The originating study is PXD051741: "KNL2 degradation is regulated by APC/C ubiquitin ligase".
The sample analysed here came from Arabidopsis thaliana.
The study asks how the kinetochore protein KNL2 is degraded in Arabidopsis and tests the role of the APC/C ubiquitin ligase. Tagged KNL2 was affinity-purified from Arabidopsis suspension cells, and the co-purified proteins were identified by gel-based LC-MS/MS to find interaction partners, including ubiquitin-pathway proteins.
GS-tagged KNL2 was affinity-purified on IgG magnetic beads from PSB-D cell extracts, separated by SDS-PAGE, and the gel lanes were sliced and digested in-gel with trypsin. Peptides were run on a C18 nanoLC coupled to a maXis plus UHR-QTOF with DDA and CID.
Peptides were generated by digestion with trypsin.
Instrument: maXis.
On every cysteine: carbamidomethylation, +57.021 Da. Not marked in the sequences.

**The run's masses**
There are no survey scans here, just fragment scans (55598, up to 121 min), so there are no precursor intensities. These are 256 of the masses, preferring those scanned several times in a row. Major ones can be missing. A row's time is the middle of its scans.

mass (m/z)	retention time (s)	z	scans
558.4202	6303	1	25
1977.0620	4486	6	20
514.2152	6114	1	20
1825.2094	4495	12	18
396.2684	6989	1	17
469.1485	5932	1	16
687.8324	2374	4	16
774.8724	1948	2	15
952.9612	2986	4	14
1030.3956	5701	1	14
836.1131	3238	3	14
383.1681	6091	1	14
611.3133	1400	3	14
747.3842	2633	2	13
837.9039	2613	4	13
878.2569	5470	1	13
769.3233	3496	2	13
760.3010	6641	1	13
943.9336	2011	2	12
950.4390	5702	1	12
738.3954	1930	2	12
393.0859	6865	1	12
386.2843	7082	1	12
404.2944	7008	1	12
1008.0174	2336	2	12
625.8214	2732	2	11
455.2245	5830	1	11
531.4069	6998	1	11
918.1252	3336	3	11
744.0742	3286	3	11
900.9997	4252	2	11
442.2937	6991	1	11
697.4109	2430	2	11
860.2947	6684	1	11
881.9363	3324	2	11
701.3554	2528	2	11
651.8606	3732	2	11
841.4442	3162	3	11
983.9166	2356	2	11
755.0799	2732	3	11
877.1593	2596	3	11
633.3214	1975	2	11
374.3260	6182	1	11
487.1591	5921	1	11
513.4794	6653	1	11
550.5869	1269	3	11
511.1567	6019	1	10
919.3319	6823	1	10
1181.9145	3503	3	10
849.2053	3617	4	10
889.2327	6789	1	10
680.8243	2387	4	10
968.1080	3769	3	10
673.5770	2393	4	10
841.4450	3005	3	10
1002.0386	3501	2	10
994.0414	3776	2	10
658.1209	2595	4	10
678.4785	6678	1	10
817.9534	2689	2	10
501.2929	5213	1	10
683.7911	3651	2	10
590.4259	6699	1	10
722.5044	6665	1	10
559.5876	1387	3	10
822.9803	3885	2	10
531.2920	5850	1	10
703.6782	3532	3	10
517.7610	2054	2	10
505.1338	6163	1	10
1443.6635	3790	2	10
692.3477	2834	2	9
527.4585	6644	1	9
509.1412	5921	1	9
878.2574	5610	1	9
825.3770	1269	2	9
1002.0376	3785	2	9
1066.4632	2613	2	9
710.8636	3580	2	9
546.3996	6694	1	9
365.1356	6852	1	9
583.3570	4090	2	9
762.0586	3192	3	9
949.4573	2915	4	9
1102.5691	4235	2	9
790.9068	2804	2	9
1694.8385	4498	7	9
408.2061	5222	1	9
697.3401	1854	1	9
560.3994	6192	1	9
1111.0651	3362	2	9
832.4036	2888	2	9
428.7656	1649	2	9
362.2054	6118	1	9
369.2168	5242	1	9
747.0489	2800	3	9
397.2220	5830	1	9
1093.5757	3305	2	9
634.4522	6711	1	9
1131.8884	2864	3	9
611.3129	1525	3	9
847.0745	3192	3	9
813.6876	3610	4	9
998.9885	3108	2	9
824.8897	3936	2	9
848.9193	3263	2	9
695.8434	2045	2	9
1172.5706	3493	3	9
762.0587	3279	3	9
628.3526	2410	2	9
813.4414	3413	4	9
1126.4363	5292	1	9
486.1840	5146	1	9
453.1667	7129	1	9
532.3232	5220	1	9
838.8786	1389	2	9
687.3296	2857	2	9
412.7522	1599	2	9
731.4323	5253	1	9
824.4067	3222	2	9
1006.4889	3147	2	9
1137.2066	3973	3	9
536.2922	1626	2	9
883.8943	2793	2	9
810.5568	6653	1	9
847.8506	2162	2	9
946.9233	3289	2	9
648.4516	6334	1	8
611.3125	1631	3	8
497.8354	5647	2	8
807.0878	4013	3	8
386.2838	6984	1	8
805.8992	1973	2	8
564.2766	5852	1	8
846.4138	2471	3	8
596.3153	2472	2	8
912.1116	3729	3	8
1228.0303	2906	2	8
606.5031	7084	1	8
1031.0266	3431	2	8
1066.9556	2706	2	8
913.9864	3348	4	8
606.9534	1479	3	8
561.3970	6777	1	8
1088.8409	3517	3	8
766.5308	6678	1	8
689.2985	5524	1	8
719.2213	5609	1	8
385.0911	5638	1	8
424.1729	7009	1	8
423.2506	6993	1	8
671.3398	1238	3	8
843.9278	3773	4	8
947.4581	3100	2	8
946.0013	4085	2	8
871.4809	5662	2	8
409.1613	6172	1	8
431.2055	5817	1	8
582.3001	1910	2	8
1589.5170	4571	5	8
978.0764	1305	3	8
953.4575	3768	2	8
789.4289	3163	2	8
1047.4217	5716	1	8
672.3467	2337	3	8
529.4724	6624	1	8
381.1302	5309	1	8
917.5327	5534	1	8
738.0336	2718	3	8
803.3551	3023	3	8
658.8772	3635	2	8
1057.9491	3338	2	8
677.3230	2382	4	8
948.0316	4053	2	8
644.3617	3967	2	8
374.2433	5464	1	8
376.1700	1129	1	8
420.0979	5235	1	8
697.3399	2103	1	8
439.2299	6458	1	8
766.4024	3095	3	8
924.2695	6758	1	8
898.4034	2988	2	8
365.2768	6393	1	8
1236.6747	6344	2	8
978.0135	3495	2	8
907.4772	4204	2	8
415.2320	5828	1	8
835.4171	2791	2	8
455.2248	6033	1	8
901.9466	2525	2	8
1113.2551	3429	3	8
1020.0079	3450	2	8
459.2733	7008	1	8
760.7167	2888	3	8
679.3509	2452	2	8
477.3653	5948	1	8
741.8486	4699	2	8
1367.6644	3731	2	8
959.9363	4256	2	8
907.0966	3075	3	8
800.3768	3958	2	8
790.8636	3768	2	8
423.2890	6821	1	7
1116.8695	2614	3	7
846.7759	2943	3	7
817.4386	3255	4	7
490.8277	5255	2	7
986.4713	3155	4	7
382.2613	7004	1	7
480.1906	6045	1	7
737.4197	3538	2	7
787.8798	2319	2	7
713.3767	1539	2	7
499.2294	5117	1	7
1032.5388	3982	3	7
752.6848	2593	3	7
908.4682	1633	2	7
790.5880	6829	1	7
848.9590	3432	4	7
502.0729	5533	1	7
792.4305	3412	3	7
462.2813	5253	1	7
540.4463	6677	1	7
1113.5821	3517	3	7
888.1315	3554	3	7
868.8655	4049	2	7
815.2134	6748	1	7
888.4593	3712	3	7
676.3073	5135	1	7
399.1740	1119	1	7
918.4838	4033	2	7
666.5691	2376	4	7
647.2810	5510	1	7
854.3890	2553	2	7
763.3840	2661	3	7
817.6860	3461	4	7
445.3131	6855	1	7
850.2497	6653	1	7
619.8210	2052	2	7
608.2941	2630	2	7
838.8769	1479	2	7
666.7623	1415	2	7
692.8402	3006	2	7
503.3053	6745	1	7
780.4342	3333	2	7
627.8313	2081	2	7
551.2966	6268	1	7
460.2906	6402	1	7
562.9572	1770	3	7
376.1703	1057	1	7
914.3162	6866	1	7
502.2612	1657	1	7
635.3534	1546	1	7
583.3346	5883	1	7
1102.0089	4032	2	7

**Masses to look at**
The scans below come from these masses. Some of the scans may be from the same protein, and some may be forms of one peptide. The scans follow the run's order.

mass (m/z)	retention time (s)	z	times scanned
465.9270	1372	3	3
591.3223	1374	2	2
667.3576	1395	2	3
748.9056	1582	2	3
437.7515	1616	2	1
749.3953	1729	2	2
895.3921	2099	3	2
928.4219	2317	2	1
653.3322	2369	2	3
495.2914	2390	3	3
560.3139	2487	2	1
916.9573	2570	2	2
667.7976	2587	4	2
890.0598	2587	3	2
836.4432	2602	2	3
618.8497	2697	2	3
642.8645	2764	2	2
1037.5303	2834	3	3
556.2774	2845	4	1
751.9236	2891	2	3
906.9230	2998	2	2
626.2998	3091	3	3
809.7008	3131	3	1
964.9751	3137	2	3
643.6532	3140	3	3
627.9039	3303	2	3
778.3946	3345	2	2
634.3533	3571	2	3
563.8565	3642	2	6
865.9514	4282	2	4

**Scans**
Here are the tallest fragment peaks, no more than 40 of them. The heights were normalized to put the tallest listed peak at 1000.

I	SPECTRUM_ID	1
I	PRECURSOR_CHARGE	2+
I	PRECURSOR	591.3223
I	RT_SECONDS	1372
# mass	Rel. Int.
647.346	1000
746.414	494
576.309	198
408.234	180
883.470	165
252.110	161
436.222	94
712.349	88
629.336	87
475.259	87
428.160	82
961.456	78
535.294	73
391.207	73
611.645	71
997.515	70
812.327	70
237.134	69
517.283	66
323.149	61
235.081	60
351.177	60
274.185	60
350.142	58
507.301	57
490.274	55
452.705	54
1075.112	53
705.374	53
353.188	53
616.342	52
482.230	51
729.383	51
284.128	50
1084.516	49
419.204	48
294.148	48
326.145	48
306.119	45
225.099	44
Call: LANHVATSNVR
Estimated probability: 99%
Annotation:
- 237.134: internal HV
- 274.185: y2
- 351.177: internal NHV
- 408.234: a4
- 419.204: b4-NH3
- 436.222: b4
- 475.259: y4
- 507.301: a5
- 517.283: b5-H2O
- 535.294: b5
- 576.309: y5
- 629.336: y6-H2O
- 647.346: y6
- 729.383: y7-NH3
- 746.414: y7
- 883.470: y8
- 997.515: y9

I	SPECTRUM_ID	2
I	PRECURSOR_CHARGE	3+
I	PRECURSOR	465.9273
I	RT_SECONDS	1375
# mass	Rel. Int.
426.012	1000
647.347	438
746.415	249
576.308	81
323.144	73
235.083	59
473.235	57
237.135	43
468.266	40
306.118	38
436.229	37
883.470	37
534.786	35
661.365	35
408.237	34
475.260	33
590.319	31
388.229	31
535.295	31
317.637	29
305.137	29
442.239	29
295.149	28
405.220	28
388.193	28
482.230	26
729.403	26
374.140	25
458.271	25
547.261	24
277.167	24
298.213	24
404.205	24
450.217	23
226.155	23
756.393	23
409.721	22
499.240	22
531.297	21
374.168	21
Relative to scan 1, this peptide measures about 214.13 Da heavier. Shared peaks include that scan's y4, y5, y6, y7 and y8.
Call: TLLANHVATSNVR
Estimated probability: 99%
Annotation:
- 298.213: internal LLA
- 323.144: internal ANH
- 374.168: internal ATSN
- 388.229: y3
- 436.229: internal LANH
- 442.239: y8²⁺
- 475.260: y4
- 534.786: y10²⁺
- 576.308: y5
- 647.347: y6
- 746.415: y7
- 883.470: y8

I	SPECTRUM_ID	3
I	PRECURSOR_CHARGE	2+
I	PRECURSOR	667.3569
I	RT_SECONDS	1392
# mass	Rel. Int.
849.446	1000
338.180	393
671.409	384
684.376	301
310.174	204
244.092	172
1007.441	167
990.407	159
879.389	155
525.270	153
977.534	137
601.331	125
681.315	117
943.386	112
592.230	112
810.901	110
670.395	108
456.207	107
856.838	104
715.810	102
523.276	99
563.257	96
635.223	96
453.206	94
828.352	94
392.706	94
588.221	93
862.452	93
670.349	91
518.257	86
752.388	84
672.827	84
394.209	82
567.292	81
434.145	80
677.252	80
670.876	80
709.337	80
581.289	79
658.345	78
Call: ENLKPNLNTYK
Estimated probability: 99%
Annotation:
- 244.092: b2
- 310.174: y2
- 525.270: y4
- 658.345: p-H2O²⁺
- 752.388: y6
- 849.446: y7
- 977.534: y8

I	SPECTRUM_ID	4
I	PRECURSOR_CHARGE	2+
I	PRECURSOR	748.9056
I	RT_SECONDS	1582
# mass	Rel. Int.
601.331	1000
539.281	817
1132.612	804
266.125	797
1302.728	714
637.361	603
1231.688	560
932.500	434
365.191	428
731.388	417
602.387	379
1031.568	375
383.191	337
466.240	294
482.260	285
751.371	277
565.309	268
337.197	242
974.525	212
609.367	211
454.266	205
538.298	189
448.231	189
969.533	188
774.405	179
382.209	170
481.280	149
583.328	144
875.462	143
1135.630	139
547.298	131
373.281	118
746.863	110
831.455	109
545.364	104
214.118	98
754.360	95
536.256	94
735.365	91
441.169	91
Call: GHAVTVTNDGATILK
Estimated probability: 99%
Annotation:
- 266.125: b3
- 337.197: a4
- 365.191: b4
- 373.281: y3
- 448.231: b5-H2O
- 466.240: b5
- 545.364: y5
- 547.298: b6-H2O
- 565.309: b6
- 602.387: y6
- 831.455: y8
- 932.500: y9
- 1031.568: y10
- 1132.612: y11
- 1231.688: y12
- 1302.728: y13

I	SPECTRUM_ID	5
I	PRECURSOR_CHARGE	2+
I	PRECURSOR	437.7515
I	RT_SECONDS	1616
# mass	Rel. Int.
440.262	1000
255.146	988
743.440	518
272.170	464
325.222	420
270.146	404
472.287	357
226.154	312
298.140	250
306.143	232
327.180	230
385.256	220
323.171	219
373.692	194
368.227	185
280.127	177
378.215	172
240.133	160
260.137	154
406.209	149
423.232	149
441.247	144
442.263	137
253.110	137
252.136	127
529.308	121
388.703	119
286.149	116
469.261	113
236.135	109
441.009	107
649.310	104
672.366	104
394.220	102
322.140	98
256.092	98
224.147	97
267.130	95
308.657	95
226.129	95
Call: no confident match

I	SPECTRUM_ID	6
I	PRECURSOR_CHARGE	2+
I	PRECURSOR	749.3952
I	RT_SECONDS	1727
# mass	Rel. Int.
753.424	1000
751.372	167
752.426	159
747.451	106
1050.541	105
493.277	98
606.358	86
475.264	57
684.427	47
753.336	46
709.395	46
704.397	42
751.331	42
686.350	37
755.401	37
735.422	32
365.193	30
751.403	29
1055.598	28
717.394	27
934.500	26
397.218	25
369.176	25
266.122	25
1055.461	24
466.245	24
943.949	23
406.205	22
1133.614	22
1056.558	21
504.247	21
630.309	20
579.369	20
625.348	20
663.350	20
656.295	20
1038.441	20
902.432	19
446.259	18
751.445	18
Call: no confident match

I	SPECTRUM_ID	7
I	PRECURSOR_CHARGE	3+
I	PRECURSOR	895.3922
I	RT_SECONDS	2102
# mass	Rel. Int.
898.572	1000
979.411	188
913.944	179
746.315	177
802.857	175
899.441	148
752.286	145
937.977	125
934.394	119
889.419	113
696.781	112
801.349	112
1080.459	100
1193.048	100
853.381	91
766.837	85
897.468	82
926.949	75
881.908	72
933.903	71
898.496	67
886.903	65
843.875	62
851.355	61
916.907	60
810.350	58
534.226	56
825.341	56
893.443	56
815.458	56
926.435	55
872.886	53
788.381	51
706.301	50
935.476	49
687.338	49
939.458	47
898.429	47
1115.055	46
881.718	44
Call: AEHHTEGCNAGIDVITGAVGDM[Oxidation]EER
Estimated probability: 90%
Annotation:
- 696.781: b13²⁺
- 746.315: b14²⁺
- 752.286: y6
- 802.857: b15²⁺
- 851.355: y7
- 853.381: b16²⁺
- 872.886: b17-H2O²⁺
- 979.411: y9
- 1080.459: y10

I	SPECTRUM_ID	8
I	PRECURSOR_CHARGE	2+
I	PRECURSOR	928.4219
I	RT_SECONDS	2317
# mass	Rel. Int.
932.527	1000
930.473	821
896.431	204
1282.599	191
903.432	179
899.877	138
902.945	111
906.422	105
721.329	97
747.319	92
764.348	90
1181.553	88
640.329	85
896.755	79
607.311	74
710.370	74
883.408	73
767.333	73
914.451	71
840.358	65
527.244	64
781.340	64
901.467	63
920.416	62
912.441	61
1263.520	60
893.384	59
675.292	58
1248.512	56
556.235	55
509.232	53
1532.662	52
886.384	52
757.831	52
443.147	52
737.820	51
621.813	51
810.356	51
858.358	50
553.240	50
Call: GSSNDITGM[Oxidation]EQIVETMK
Estimated probability: 60%
Annotation:
- 443.147: b5-H2O
- 556.235: b6-H2O
- 607.311: y5
- 675.292: b7
- 896.431: p-CH4SO²⁺
- 1181.553: y10
- 1282.599: y11

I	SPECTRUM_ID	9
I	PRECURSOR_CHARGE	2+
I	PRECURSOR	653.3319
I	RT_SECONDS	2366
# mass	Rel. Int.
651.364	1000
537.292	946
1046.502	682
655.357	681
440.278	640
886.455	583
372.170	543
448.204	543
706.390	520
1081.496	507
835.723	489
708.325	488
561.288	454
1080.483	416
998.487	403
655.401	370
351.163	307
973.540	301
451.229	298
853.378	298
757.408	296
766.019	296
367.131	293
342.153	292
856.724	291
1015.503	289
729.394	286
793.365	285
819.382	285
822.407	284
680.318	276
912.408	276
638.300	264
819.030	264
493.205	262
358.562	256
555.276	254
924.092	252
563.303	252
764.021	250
Call: LIEEIM[Oxidation]IGEDK
Estimated probability: 90%
Annotation:
- 448.204: y4
- 561.288: y5
- 708.325: y6
- 757.408: y7-CH4SO
- 886.455: y8-CH4SO

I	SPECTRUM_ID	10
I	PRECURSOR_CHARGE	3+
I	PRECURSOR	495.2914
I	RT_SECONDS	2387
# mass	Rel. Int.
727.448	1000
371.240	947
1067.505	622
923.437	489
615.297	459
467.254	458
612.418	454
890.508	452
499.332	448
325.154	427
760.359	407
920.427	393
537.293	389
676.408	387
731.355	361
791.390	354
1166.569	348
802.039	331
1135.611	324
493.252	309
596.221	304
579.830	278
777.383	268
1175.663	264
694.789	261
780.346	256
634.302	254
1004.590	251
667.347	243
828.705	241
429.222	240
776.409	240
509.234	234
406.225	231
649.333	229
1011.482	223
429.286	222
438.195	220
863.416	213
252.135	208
Call: PIVGNLYDIKPVR
Estimated probability: 90%
Annotation:
- 371.240: y3
- 499.332: y4
- 612.418: y5
- 727.448: y6
- 890.508: y7

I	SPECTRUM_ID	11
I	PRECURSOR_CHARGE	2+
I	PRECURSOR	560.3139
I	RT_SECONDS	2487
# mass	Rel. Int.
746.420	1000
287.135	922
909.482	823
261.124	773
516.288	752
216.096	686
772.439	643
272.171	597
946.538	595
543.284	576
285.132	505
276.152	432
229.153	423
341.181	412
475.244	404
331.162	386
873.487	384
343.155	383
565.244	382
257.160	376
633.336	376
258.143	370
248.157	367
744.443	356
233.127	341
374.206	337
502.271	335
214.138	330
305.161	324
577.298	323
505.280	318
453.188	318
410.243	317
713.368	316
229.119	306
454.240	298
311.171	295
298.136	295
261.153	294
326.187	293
Call: LPYLQCVVK
Estimated probability: 99%
Annotation:
- 229.153: y2-NH3
- 374.206: b3
- 505.280: y4
- 633.336: y5
- 746.420: y6
- 909.482: y7

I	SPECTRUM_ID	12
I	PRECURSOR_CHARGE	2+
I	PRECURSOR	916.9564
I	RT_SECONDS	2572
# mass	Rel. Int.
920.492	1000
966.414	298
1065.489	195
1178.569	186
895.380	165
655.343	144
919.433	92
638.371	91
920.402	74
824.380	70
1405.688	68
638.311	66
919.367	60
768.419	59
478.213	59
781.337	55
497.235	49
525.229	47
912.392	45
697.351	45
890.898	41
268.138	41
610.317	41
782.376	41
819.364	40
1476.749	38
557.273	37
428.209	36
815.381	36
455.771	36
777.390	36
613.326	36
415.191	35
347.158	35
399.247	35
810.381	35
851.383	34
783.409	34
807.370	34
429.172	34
Call: IENANILVANTAMDTDK
Estimated probability: 99%
Annotation:
- 428.209: b4
- 429.172: internal ENAN
- 478.213: y4
- 525.229: b5-NH3
- 638.311: b6-NH3
- 655.343: b6
- 768.419: b7
- 781.337: y7
- 895.380: y8
- 966.414: y9
- 1065.489: y10
- 1178.569: y11
- 1405.688: y13
- 1476.749: y14

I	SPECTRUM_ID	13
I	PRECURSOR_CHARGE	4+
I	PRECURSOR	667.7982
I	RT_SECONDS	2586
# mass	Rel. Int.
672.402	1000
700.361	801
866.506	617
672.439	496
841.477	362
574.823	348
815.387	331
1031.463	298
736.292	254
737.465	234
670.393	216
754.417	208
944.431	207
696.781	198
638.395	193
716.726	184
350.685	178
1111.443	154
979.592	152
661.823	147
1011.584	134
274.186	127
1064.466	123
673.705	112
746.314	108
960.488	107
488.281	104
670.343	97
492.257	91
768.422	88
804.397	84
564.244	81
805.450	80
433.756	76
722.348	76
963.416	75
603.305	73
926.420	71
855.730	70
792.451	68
Against scan 7, this peptide measures about 15.99 Da lighter. Shared peaks include that scan's b13²⁺ and b14²⁺. Shifted by that mass: that scan's y6 to 736.292, y9 to 963.416, y10 to 1064.466.
Call: AEHHTEGCNAGIDVITGAVGDMEER
Estimated probability: 90%
Annotation:
- 564.244: y4
- 696.781: b13²⁺
- 736.292: y6
- 746.314: b14²⁺
- 963.416: y9
- 1064.466: y10

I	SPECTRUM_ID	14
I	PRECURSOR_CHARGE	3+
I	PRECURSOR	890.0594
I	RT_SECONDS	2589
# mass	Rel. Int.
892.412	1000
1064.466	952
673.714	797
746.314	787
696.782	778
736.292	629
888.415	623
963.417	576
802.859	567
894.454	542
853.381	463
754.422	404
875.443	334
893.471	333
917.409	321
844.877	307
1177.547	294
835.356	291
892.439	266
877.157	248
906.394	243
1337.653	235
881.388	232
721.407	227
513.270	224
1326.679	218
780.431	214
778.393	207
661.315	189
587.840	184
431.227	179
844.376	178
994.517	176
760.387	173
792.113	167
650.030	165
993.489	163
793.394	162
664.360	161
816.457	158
The same neutral mass as scan 13, in a different charge state and at about the same time. Recurring here: that scan's b13²⁺, b14²⁺, y6, y9 and y10.
Call: AEHHTEGCNAGIDVITGAVGDMEER
Estimated probability: 90%
Annotation:
- 696.782: b13²⁺
- 736.292: y6
- 746.314: b14²⁺
- 802.859: b15²⁺
- 835.356: y7
- 844.376: b16-H2O²⁺
- 844.877: b16-NH3²⁺
- 853.381: b16²⁺
- 906.394: y8
- 917.409: b18²⁺
- 963.417: y9
- 1064.466: y10
- 1177.547: y11

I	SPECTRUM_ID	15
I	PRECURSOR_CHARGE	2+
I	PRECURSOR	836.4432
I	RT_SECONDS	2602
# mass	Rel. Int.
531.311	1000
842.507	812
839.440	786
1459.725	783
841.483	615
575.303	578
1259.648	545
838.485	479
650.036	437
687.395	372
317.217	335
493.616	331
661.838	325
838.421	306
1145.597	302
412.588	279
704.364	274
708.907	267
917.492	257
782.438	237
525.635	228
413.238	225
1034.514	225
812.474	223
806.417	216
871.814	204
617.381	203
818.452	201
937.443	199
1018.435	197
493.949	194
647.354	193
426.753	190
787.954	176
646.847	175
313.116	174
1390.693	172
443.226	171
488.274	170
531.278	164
Call: VIAENIDTEEIQGLK
Estimated probability: 90%
Annotation:
- 317.217: y3
- 413.238: b4
- 687.395: y6
- 838.421: b8-H2O
- 917.492: y8
- 1145.597: y10
- 1259.648: y11
- 1459.725: y13

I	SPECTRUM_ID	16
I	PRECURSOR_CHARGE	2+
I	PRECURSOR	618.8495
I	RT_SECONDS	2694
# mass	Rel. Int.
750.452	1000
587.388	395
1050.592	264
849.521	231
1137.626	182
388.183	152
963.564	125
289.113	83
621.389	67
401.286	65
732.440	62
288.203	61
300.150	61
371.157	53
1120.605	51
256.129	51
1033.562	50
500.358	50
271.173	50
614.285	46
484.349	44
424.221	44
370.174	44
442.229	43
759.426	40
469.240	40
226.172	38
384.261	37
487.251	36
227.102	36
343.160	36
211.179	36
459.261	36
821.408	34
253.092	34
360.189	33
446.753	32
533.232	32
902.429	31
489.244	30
Call: VSSNVYSVLLR
Estimated probability: 99%
Annotation:
- 256.129: b3-H2O
- 288.203: y2
- 289.113: internal SSN
- 360.189: a4
- 370.174: b4-H2O
- 371.157: b4-NH3
- 384.261: y3-NH3
- 388.183: b4
- 401.286: y3
- 469.240: b5-H2O
- 487.251: b5
- 500.358: y4
- 587.388: y5
- 732.440: y6-H2O
- 750.452: y6
- 849.521: y7
- 963.564: y8
- 1033.562: y9-NH3
- 1050.592: y9
- 1120.605: y10-NH3
- 1137.626: y10

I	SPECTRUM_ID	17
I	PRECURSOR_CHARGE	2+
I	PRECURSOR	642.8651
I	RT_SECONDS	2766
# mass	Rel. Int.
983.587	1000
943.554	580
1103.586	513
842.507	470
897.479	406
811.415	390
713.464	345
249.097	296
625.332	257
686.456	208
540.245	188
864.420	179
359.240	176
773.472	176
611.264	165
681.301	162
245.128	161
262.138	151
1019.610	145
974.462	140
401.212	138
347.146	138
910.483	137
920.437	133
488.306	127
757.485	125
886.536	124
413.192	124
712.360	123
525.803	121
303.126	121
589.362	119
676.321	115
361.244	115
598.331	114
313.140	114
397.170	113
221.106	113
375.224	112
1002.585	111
Call: QHFVDALLTLK
Estimated probability: 98%
Annotation:
- 249.097: b2-NH3
- 361.244: y3
- 413.192: b3
- 681.301: b6-NH3
- 773.472: y7
- 811.415: b7
- 1002.585: y9-NH3
- 1019.610: y9

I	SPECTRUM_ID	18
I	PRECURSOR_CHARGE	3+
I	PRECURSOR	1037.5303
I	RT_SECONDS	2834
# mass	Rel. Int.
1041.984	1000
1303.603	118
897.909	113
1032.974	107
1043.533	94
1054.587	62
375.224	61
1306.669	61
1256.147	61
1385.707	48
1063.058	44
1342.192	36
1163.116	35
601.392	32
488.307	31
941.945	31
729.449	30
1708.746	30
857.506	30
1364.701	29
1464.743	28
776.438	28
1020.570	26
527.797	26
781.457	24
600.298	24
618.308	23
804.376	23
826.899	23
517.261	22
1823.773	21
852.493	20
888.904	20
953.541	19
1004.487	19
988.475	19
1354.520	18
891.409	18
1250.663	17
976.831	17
Call: SIQQRQSETVGM[Oxidation]EMQ[Deamidated]LLGELLHPLVEK
Estimated probability: 15%
Not ruled out: SIQQ[Deamidated]RQSETVGM[Oxidation]EMQLLGELLHPLVEK [15%]; SIQQRQ[Deamidated]SETVGM[Oxidation]EMQLLGELLHPLVEK [15%]; SIQ[Deamidated]QRQSETVGM[Oxidation]EMQLLGELLHPLVEK [15%]
Annotation for the first candidate:
- 375.224: y3
- 488.307: y4

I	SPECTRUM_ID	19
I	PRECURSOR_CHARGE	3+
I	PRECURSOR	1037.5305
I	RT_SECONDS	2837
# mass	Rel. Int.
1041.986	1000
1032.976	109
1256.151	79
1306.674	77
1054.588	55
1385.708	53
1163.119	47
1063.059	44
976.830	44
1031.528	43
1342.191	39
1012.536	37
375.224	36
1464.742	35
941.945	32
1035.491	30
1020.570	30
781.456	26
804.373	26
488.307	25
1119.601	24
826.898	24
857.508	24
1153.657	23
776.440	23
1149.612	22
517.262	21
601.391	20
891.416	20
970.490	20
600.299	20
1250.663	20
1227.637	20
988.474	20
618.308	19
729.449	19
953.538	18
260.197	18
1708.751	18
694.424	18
Call: SIQQRQSETVGM[Oxidation]EMQ[Deamidated]LLGELLHPLVEK
Estimated probability: 15%
Not ruled out: SIQQ[Deamidated]RQSETVGM[Oxidation]EMQLLGELLHPLVEK [15%]; SIQQRQ[Deamidated]SETVGM[Oxidation]EMQLLGELLHPLVEK [15%]; SIQ[Deamidated]QRQSETVGM[Oxidation]EMQLLGELLHPLVEK [10%]
Annotation for the first candidate:
- 375.224: y3
- 488.307: y4
- 1031.528: p-H2O³⁺

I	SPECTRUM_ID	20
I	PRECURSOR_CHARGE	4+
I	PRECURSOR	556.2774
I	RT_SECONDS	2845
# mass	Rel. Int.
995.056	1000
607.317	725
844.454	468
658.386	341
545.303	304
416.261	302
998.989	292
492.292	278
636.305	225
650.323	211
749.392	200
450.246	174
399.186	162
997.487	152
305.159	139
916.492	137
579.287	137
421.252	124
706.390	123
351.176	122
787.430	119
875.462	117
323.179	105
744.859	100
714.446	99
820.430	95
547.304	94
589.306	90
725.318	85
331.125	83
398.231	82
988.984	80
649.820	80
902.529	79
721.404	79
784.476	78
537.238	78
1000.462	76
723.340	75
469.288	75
Call: ILSQDKEHFAEM[Oxidation]AVDAVFR
Estimated probability: 90%
Annotation:
- 305.159: y2-NH3
- 331.125: internal SQD
- 421.252: y3
- 492.292: y4
- 589.306: y5-H2O
- 607.317: y5
- 636.305: y11²⁺
- 649.820: b11²⁺
- 706.390: y6
- 723.340: b12²⁺

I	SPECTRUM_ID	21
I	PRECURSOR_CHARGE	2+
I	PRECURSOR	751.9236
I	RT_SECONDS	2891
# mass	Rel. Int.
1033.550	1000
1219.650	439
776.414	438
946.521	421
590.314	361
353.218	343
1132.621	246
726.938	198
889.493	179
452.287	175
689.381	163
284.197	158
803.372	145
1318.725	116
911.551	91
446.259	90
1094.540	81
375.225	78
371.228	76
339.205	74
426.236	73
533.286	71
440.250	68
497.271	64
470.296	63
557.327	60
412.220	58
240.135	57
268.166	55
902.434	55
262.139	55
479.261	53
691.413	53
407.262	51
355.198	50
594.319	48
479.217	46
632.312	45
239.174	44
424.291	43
Call: AIVSVSGLSVGSALDK
Estimated probability: 99%
Annotation:
- 262.139: y2
- 284.197: b3
- 353.218: b4-H2O
- 371.228: b4
- 375.225: y3
- 446.259: y4
- 452.287: b5-H2O
- 470.296: b5
- 533.286: y5
- 557.327: b6
- 590.314: y6
- 689.381: y7
- 776.414: y8
- 889.493: y9
- 946.521: y10
- 1033.550: y11
- 1132.621: y12
- 1219.650: y13
- 1318.725: y14

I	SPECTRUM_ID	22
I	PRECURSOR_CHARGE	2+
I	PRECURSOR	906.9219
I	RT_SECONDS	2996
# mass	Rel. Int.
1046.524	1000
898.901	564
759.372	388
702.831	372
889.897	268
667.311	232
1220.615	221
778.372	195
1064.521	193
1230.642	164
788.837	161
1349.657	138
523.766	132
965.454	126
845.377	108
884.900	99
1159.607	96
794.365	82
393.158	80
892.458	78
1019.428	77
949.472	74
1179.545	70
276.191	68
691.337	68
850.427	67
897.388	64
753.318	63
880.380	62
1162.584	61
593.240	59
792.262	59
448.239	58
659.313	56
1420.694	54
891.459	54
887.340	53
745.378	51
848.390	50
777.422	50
Call: FMNAEGVVDEQGLEFK
Estimated probability: 90%
Annotation:
- 393.158: b3
- 523.766: y9-H2O²⁺
- 593.240: b5
- 848.390: b8
- 850.427: y7
- 965.454: y8
- 1064.521: y9
- 1220.615: y11
- 1349.657: y12
- 1420.694: y13

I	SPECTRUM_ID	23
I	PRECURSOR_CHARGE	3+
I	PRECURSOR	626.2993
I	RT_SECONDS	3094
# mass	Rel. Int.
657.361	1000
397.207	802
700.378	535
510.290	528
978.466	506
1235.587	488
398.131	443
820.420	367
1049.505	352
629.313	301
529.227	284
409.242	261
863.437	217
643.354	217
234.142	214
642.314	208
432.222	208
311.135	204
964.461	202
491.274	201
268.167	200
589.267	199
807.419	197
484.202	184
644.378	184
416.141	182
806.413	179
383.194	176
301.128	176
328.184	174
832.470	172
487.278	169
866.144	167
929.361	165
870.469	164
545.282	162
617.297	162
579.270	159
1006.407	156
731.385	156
Call: N[Deamidated]GQDLIWADYGPHYVK
Estimated probability: 95%
Annotation:
- 398.131: b4-H2O
- 409.242: y3
- 416.141: b4
- 432.222: y7²⁺
- 529.227: b5
- 642.314: b6
- 643.354: y5
- 700.378: y6
- 731.385: y12²⁺
- 863.437: y7
- 978.466: y8
- 1049.505: y9
- 1235.587: y10

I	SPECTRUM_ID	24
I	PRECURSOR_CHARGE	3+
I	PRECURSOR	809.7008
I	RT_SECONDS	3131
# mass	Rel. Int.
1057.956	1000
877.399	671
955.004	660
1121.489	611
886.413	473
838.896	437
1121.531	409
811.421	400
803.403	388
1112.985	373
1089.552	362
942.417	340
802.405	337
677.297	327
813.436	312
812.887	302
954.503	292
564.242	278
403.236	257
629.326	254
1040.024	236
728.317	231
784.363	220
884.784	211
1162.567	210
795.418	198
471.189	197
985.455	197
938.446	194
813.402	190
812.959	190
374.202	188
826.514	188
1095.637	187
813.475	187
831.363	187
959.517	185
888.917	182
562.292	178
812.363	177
Call: ALQMTEWLDENKQFEMEER
Estimated probability: 60%
Annotation:
- 564.242: y4
- 784.363: y12²⁺
- 877.399: y13²⁺
- 1057.956: y16²⁺
- 1112.985: y17-H2O²⁺

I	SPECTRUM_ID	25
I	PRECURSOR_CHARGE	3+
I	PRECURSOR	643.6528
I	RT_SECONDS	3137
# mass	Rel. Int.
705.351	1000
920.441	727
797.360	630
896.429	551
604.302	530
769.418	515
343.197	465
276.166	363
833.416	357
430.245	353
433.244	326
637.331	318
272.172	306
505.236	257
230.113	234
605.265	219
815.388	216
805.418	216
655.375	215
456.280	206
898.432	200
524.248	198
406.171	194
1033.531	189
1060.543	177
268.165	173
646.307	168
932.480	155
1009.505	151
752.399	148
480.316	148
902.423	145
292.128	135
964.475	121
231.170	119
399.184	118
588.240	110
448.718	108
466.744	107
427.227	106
Call: SLHDALCVLSQTVNDTR
Estimated probability: 99%
Annotation:
- 230.113: internal QT
- 276.166: y2
- 399.184: b7²⁺
- 448.718: b8²⁺
- 505.236: y4
- 524.248: b5
- 604.302: y5
- 637.331: b6
- 705.351: y6
- 797.360: b7
- 833.416: y7
- 896.429: b8
- 902.423: y8-H2O
- 920.441: y8
- 1009.505: b9
- 1033.531: y9

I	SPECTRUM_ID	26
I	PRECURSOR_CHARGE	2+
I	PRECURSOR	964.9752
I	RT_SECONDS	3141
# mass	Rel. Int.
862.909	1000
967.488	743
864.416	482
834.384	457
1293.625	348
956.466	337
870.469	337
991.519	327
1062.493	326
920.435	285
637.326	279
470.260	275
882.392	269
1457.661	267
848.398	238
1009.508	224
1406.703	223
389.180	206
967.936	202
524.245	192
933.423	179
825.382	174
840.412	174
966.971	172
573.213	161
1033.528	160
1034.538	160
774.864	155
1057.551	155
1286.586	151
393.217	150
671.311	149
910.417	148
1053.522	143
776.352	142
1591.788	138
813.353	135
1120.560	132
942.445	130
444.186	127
Same neutral mass as scan 25, at another charge and at about the same time. The peaks in common include scan 25's b5, b6, b9, y8 and y9.
Call: SLHDALCVLSQTVNDTR
Estimated probability: 90%
Annotation:
- 524.245: b5
- 637.326: b6
- 920.435: y8
- 956.466: p-NH3²⁺
- 991.519: b9-H2O
- 1009.508: b9
- 1033.528: y9
- 1034.538: y9 M+1
- 1406.703: b13-H2O
- 1591.788: y14

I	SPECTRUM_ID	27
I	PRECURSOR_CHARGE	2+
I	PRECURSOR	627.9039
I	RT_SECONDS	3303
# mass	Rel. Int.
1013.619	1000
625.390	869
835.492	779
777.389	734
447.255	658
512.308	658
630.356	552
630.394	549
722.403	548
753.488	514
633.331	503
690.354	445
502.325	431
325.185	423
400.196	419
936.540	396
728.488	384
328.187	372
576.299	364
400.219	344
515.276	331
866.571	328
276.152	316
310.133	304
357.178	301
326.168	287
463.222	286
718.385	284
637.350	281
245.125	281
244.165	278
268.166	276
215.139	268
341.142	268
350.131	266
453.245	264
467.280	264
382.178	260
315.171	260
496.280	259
Call: KIADVLLLLEK
Estimated probability: 99%
Annotation:
- 276.152: y2
- 502.325: y4
- 728.488: y6
- 753.488: b7
- 866.571: b8
- 1013.619: y9

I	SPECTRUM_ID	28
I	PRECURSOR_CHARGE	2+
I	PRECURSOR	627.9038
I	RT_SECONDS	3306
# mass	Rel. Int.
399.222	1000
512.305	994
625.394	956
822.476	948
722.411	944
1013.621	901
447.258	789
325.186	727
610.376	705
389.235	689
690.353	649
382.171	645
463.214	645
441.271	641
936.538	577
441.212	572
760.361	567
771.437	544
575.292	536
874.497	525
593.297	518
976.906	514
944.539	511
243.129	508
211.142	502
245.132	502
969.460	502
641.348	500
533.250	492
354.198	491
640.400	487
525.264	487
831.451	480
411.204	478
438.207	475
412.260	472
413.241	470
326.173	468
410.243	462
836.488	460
Call: no reliable match

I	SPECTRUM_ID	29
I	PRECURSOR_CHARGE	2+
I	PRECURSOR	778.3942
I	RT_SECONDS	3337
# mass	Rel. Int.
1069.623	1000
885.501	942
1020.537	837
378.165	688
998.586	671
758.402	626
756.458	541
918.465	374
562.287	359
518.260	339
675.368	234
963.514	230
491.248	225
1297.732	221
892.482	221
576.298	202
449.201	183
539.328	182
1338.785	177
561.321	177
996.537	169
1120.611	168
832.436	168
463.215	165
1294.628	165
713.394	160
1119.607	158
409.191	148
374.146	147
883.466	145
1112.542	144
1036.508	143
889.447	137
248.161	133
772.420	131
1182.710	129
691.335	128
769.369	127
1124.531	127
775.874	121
Call: MASFVGAM[Oxidation]AISDLVK
Estimated probability: 90%
Annotation:
- 561.321: y5
- 892.482: y8
- 963.514: y9
- 1020.537: y10
- 1119.607: y11
- 1120.611: y11 M+1

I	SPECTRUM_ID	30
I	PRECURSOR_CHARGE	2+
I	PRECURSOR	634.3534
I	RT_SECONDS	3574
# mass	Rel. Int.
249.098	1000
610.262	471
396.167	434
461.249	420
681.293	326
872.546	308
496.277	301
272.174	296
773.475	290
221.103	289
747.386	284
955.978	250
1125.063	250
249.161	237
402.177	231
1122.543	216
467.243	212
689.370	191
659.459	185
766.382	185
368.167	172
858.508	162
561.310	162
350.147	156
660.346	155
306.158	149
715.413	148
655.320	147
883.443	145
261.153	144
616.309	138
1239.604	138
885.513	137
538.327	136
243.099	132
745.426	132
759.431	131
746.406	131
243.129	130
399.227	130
Call: [Gln->pyro-Glu]-QHFVDALLTLK
Estimated probability: 99%
Annotation:
- 221.103: a2
- 249.098: b2
- 368.167: a3
- 396.167: b3
- 399.227: internal VDAL
- 561.310: b10²⁺
- 610.262: b5
- 681.293: b6
- 773.475: y7
- 872.546: y8

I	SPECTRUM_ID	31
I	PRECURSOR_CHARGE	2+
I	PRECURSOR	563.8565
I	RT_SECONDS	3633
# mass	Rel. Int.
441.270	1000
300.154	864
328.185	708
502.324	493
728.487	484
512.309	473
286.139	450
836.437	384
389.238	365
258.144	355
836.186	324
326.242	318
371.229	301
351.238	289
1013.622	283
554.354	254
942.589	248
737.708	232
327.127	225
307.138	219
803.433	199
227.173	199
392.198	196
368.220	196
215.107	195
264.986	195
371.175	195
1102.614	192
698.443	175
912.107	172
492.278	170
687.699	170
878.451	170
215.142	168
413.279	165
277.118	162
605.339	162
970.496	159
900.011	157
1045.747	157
Compared with scan 27, the neutral mass is about 128.09 Da lighter. Recurring here: scan 27's y4, y6 and y9.
Call: IADVLLLLEK
Estimated probability: 99%
Annotation:
- 258.144: y2-H2O
- 286.139: internal ADV
- 300.154: b3
- 326.242: internal VLL
- 328.185: internal DVL
- 371.229: y3-H2O
- 389.238: y3
- 441.270: internal DVLL
- 502.324: y4
- 512.309: b5
- 728.487: y6
- 942.589: y8
- 1013.622: y9

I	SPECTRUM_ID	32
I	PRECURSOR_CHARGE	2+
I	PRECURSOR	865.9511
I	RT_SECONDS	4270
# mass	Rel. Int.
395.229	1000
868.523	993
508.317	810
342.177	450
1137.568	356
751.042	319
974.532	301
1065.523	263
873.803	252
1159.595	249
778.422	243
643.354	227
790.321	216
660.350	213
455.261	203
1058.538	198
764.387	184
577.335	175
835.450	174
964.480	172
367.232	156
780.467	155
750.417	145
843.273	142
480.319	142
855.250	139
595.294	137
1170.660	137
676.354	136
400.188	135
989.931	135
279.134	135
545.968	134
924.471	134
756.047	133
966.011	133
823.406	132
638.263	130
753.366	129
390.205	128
Call: [Gln->pyro-Glu]-QAVLLSATEASEM[Oxidation]ILR
Estimated probability: 90%
Annotation:
- 367.232: a4
- 395.229: b4
- 480.319: a5
- 508.317: b5
- 577.335: b6-H2O
- 660.350: y5-NH3
- 750.417: b8-NH3
- 764.387: y6
- 835.450: y7
- 964.480: y8
- 1065.523: y9
- 1159.595: y11-CH4SO

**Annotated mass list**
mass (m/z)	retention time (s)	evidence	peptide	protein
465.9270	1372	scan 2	TLLANHVATSNVR	At1g15480
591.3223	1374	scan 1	LANHVATSNVR	At1g15480
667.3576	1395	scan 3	ENLKPNLNTYK	At1g15480
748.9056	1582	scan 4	GHAVTVTNDGATILK	CCT2
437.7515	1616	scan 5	not assigned	-
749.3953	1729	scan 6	not assigned	-
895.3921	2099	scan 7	AEHHTEGCNAGIDVITGAVGDM[Oxidation]EER	CCT2
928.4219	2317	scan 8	GSSNDITGM[Oxidation]EQIVETMK (uncertain)	At1g15480, if the peptide is right
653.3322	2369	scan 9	LIEEIM[Oxidation]IGEDK	CCT2
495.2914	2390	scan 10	PIVGNLYDIKPVR	CYP98A3
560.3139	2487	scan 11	LPYLQCVVK	CYP98A3 (or a close relative)
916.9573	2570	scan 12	IENANILVANTAMDTDK	CCT2
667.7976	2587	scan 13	AEHHTEGCNAGIDVITGAVGDMEER	CCT2
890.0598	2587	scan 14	AEHHTEGCNAGIDVITGAVGDMEER	CCT2
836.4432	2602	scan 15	VIAENIDTEEIQGLK	CPK9 (or a close relative)
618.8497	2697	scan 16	VSSNVYSVLLR	At1g15480
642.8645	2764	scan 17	QHFVDALLTLK	CYP98A3
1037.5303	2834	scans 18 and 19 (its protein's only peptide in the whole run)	SIQQRQSETVGM[Oxidation]EMQ[Deamidated]LLGELLHPLVEK (only a guess)	PAB7, if the peptide is right (rests on one peptide)
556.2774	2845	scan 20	ILSQDKEHFAEM[Oxidation]AVDAVFR	CCT2
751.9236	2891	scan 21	AIVSVSGLSVGSALDK	At1g15480
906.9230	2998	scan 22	FMNAEGVVDEQGLEFK	CYP98A3
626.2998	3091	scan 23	N[Deamidated]GQDLIWADYGPHYVK	CYP98A3
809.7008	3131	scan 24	ALQMTEWLDENKQFEMEER (uncertain)	At1g15480, if the peptide is right
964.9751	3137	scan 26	SLHDALCVLSQTVNDTR	CCT2
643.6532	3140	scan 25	SLHDALCVLSQTVNDTR	CCT2
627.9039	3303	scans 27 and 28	KIADVLLLLEK	At1g15480
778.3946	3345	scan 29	MASFVGAM[Oxidation]AISDLVK	CCT2
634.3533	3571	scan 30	[Gln->pyro-Glu]-QHFVDALLTLK	CYP98A3
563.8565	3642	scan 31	IADVLLLLEK	At1g15480
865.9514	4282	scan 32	[Gln->pyro-Glu]-QAVLLSATEASEM[Oxidation]ILR	CCT2

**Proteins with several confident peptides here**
- Scans 1, 2, 3, 16, 21, 27 and 31: 7 peptides of Pentatricopeptide repeat-containing protein At1g15480, mitochondrial (At1g15480, Q9XI21). These scans cover residues 133-148, 232-244, 279-300 and 431-441 of its 594 residues. Scans 8 and 24 may belong here too.
- Scans 4, 7, 9, 12, 13, 14, 20, 25, 26, 29 and 32: 8 peptides of T-complex protein 1 subunit beta (CCT2, Q940P8). These scans cover residues 21-35, 53-67, 166-184, 227-243, 343-353, 384-400, 462-486 and 496-511 of its 527 residues.
- Scans 10, 11, 17, 22, 23 and 30: 5 peptides of Cytochrome P450 98A3 (CYP98A3, O22203). These scans cover residues 35-47, 106-121, 191-206, 269-279 and 347-355 of its 508 residues. 1 of the peptides could also come from a close relative.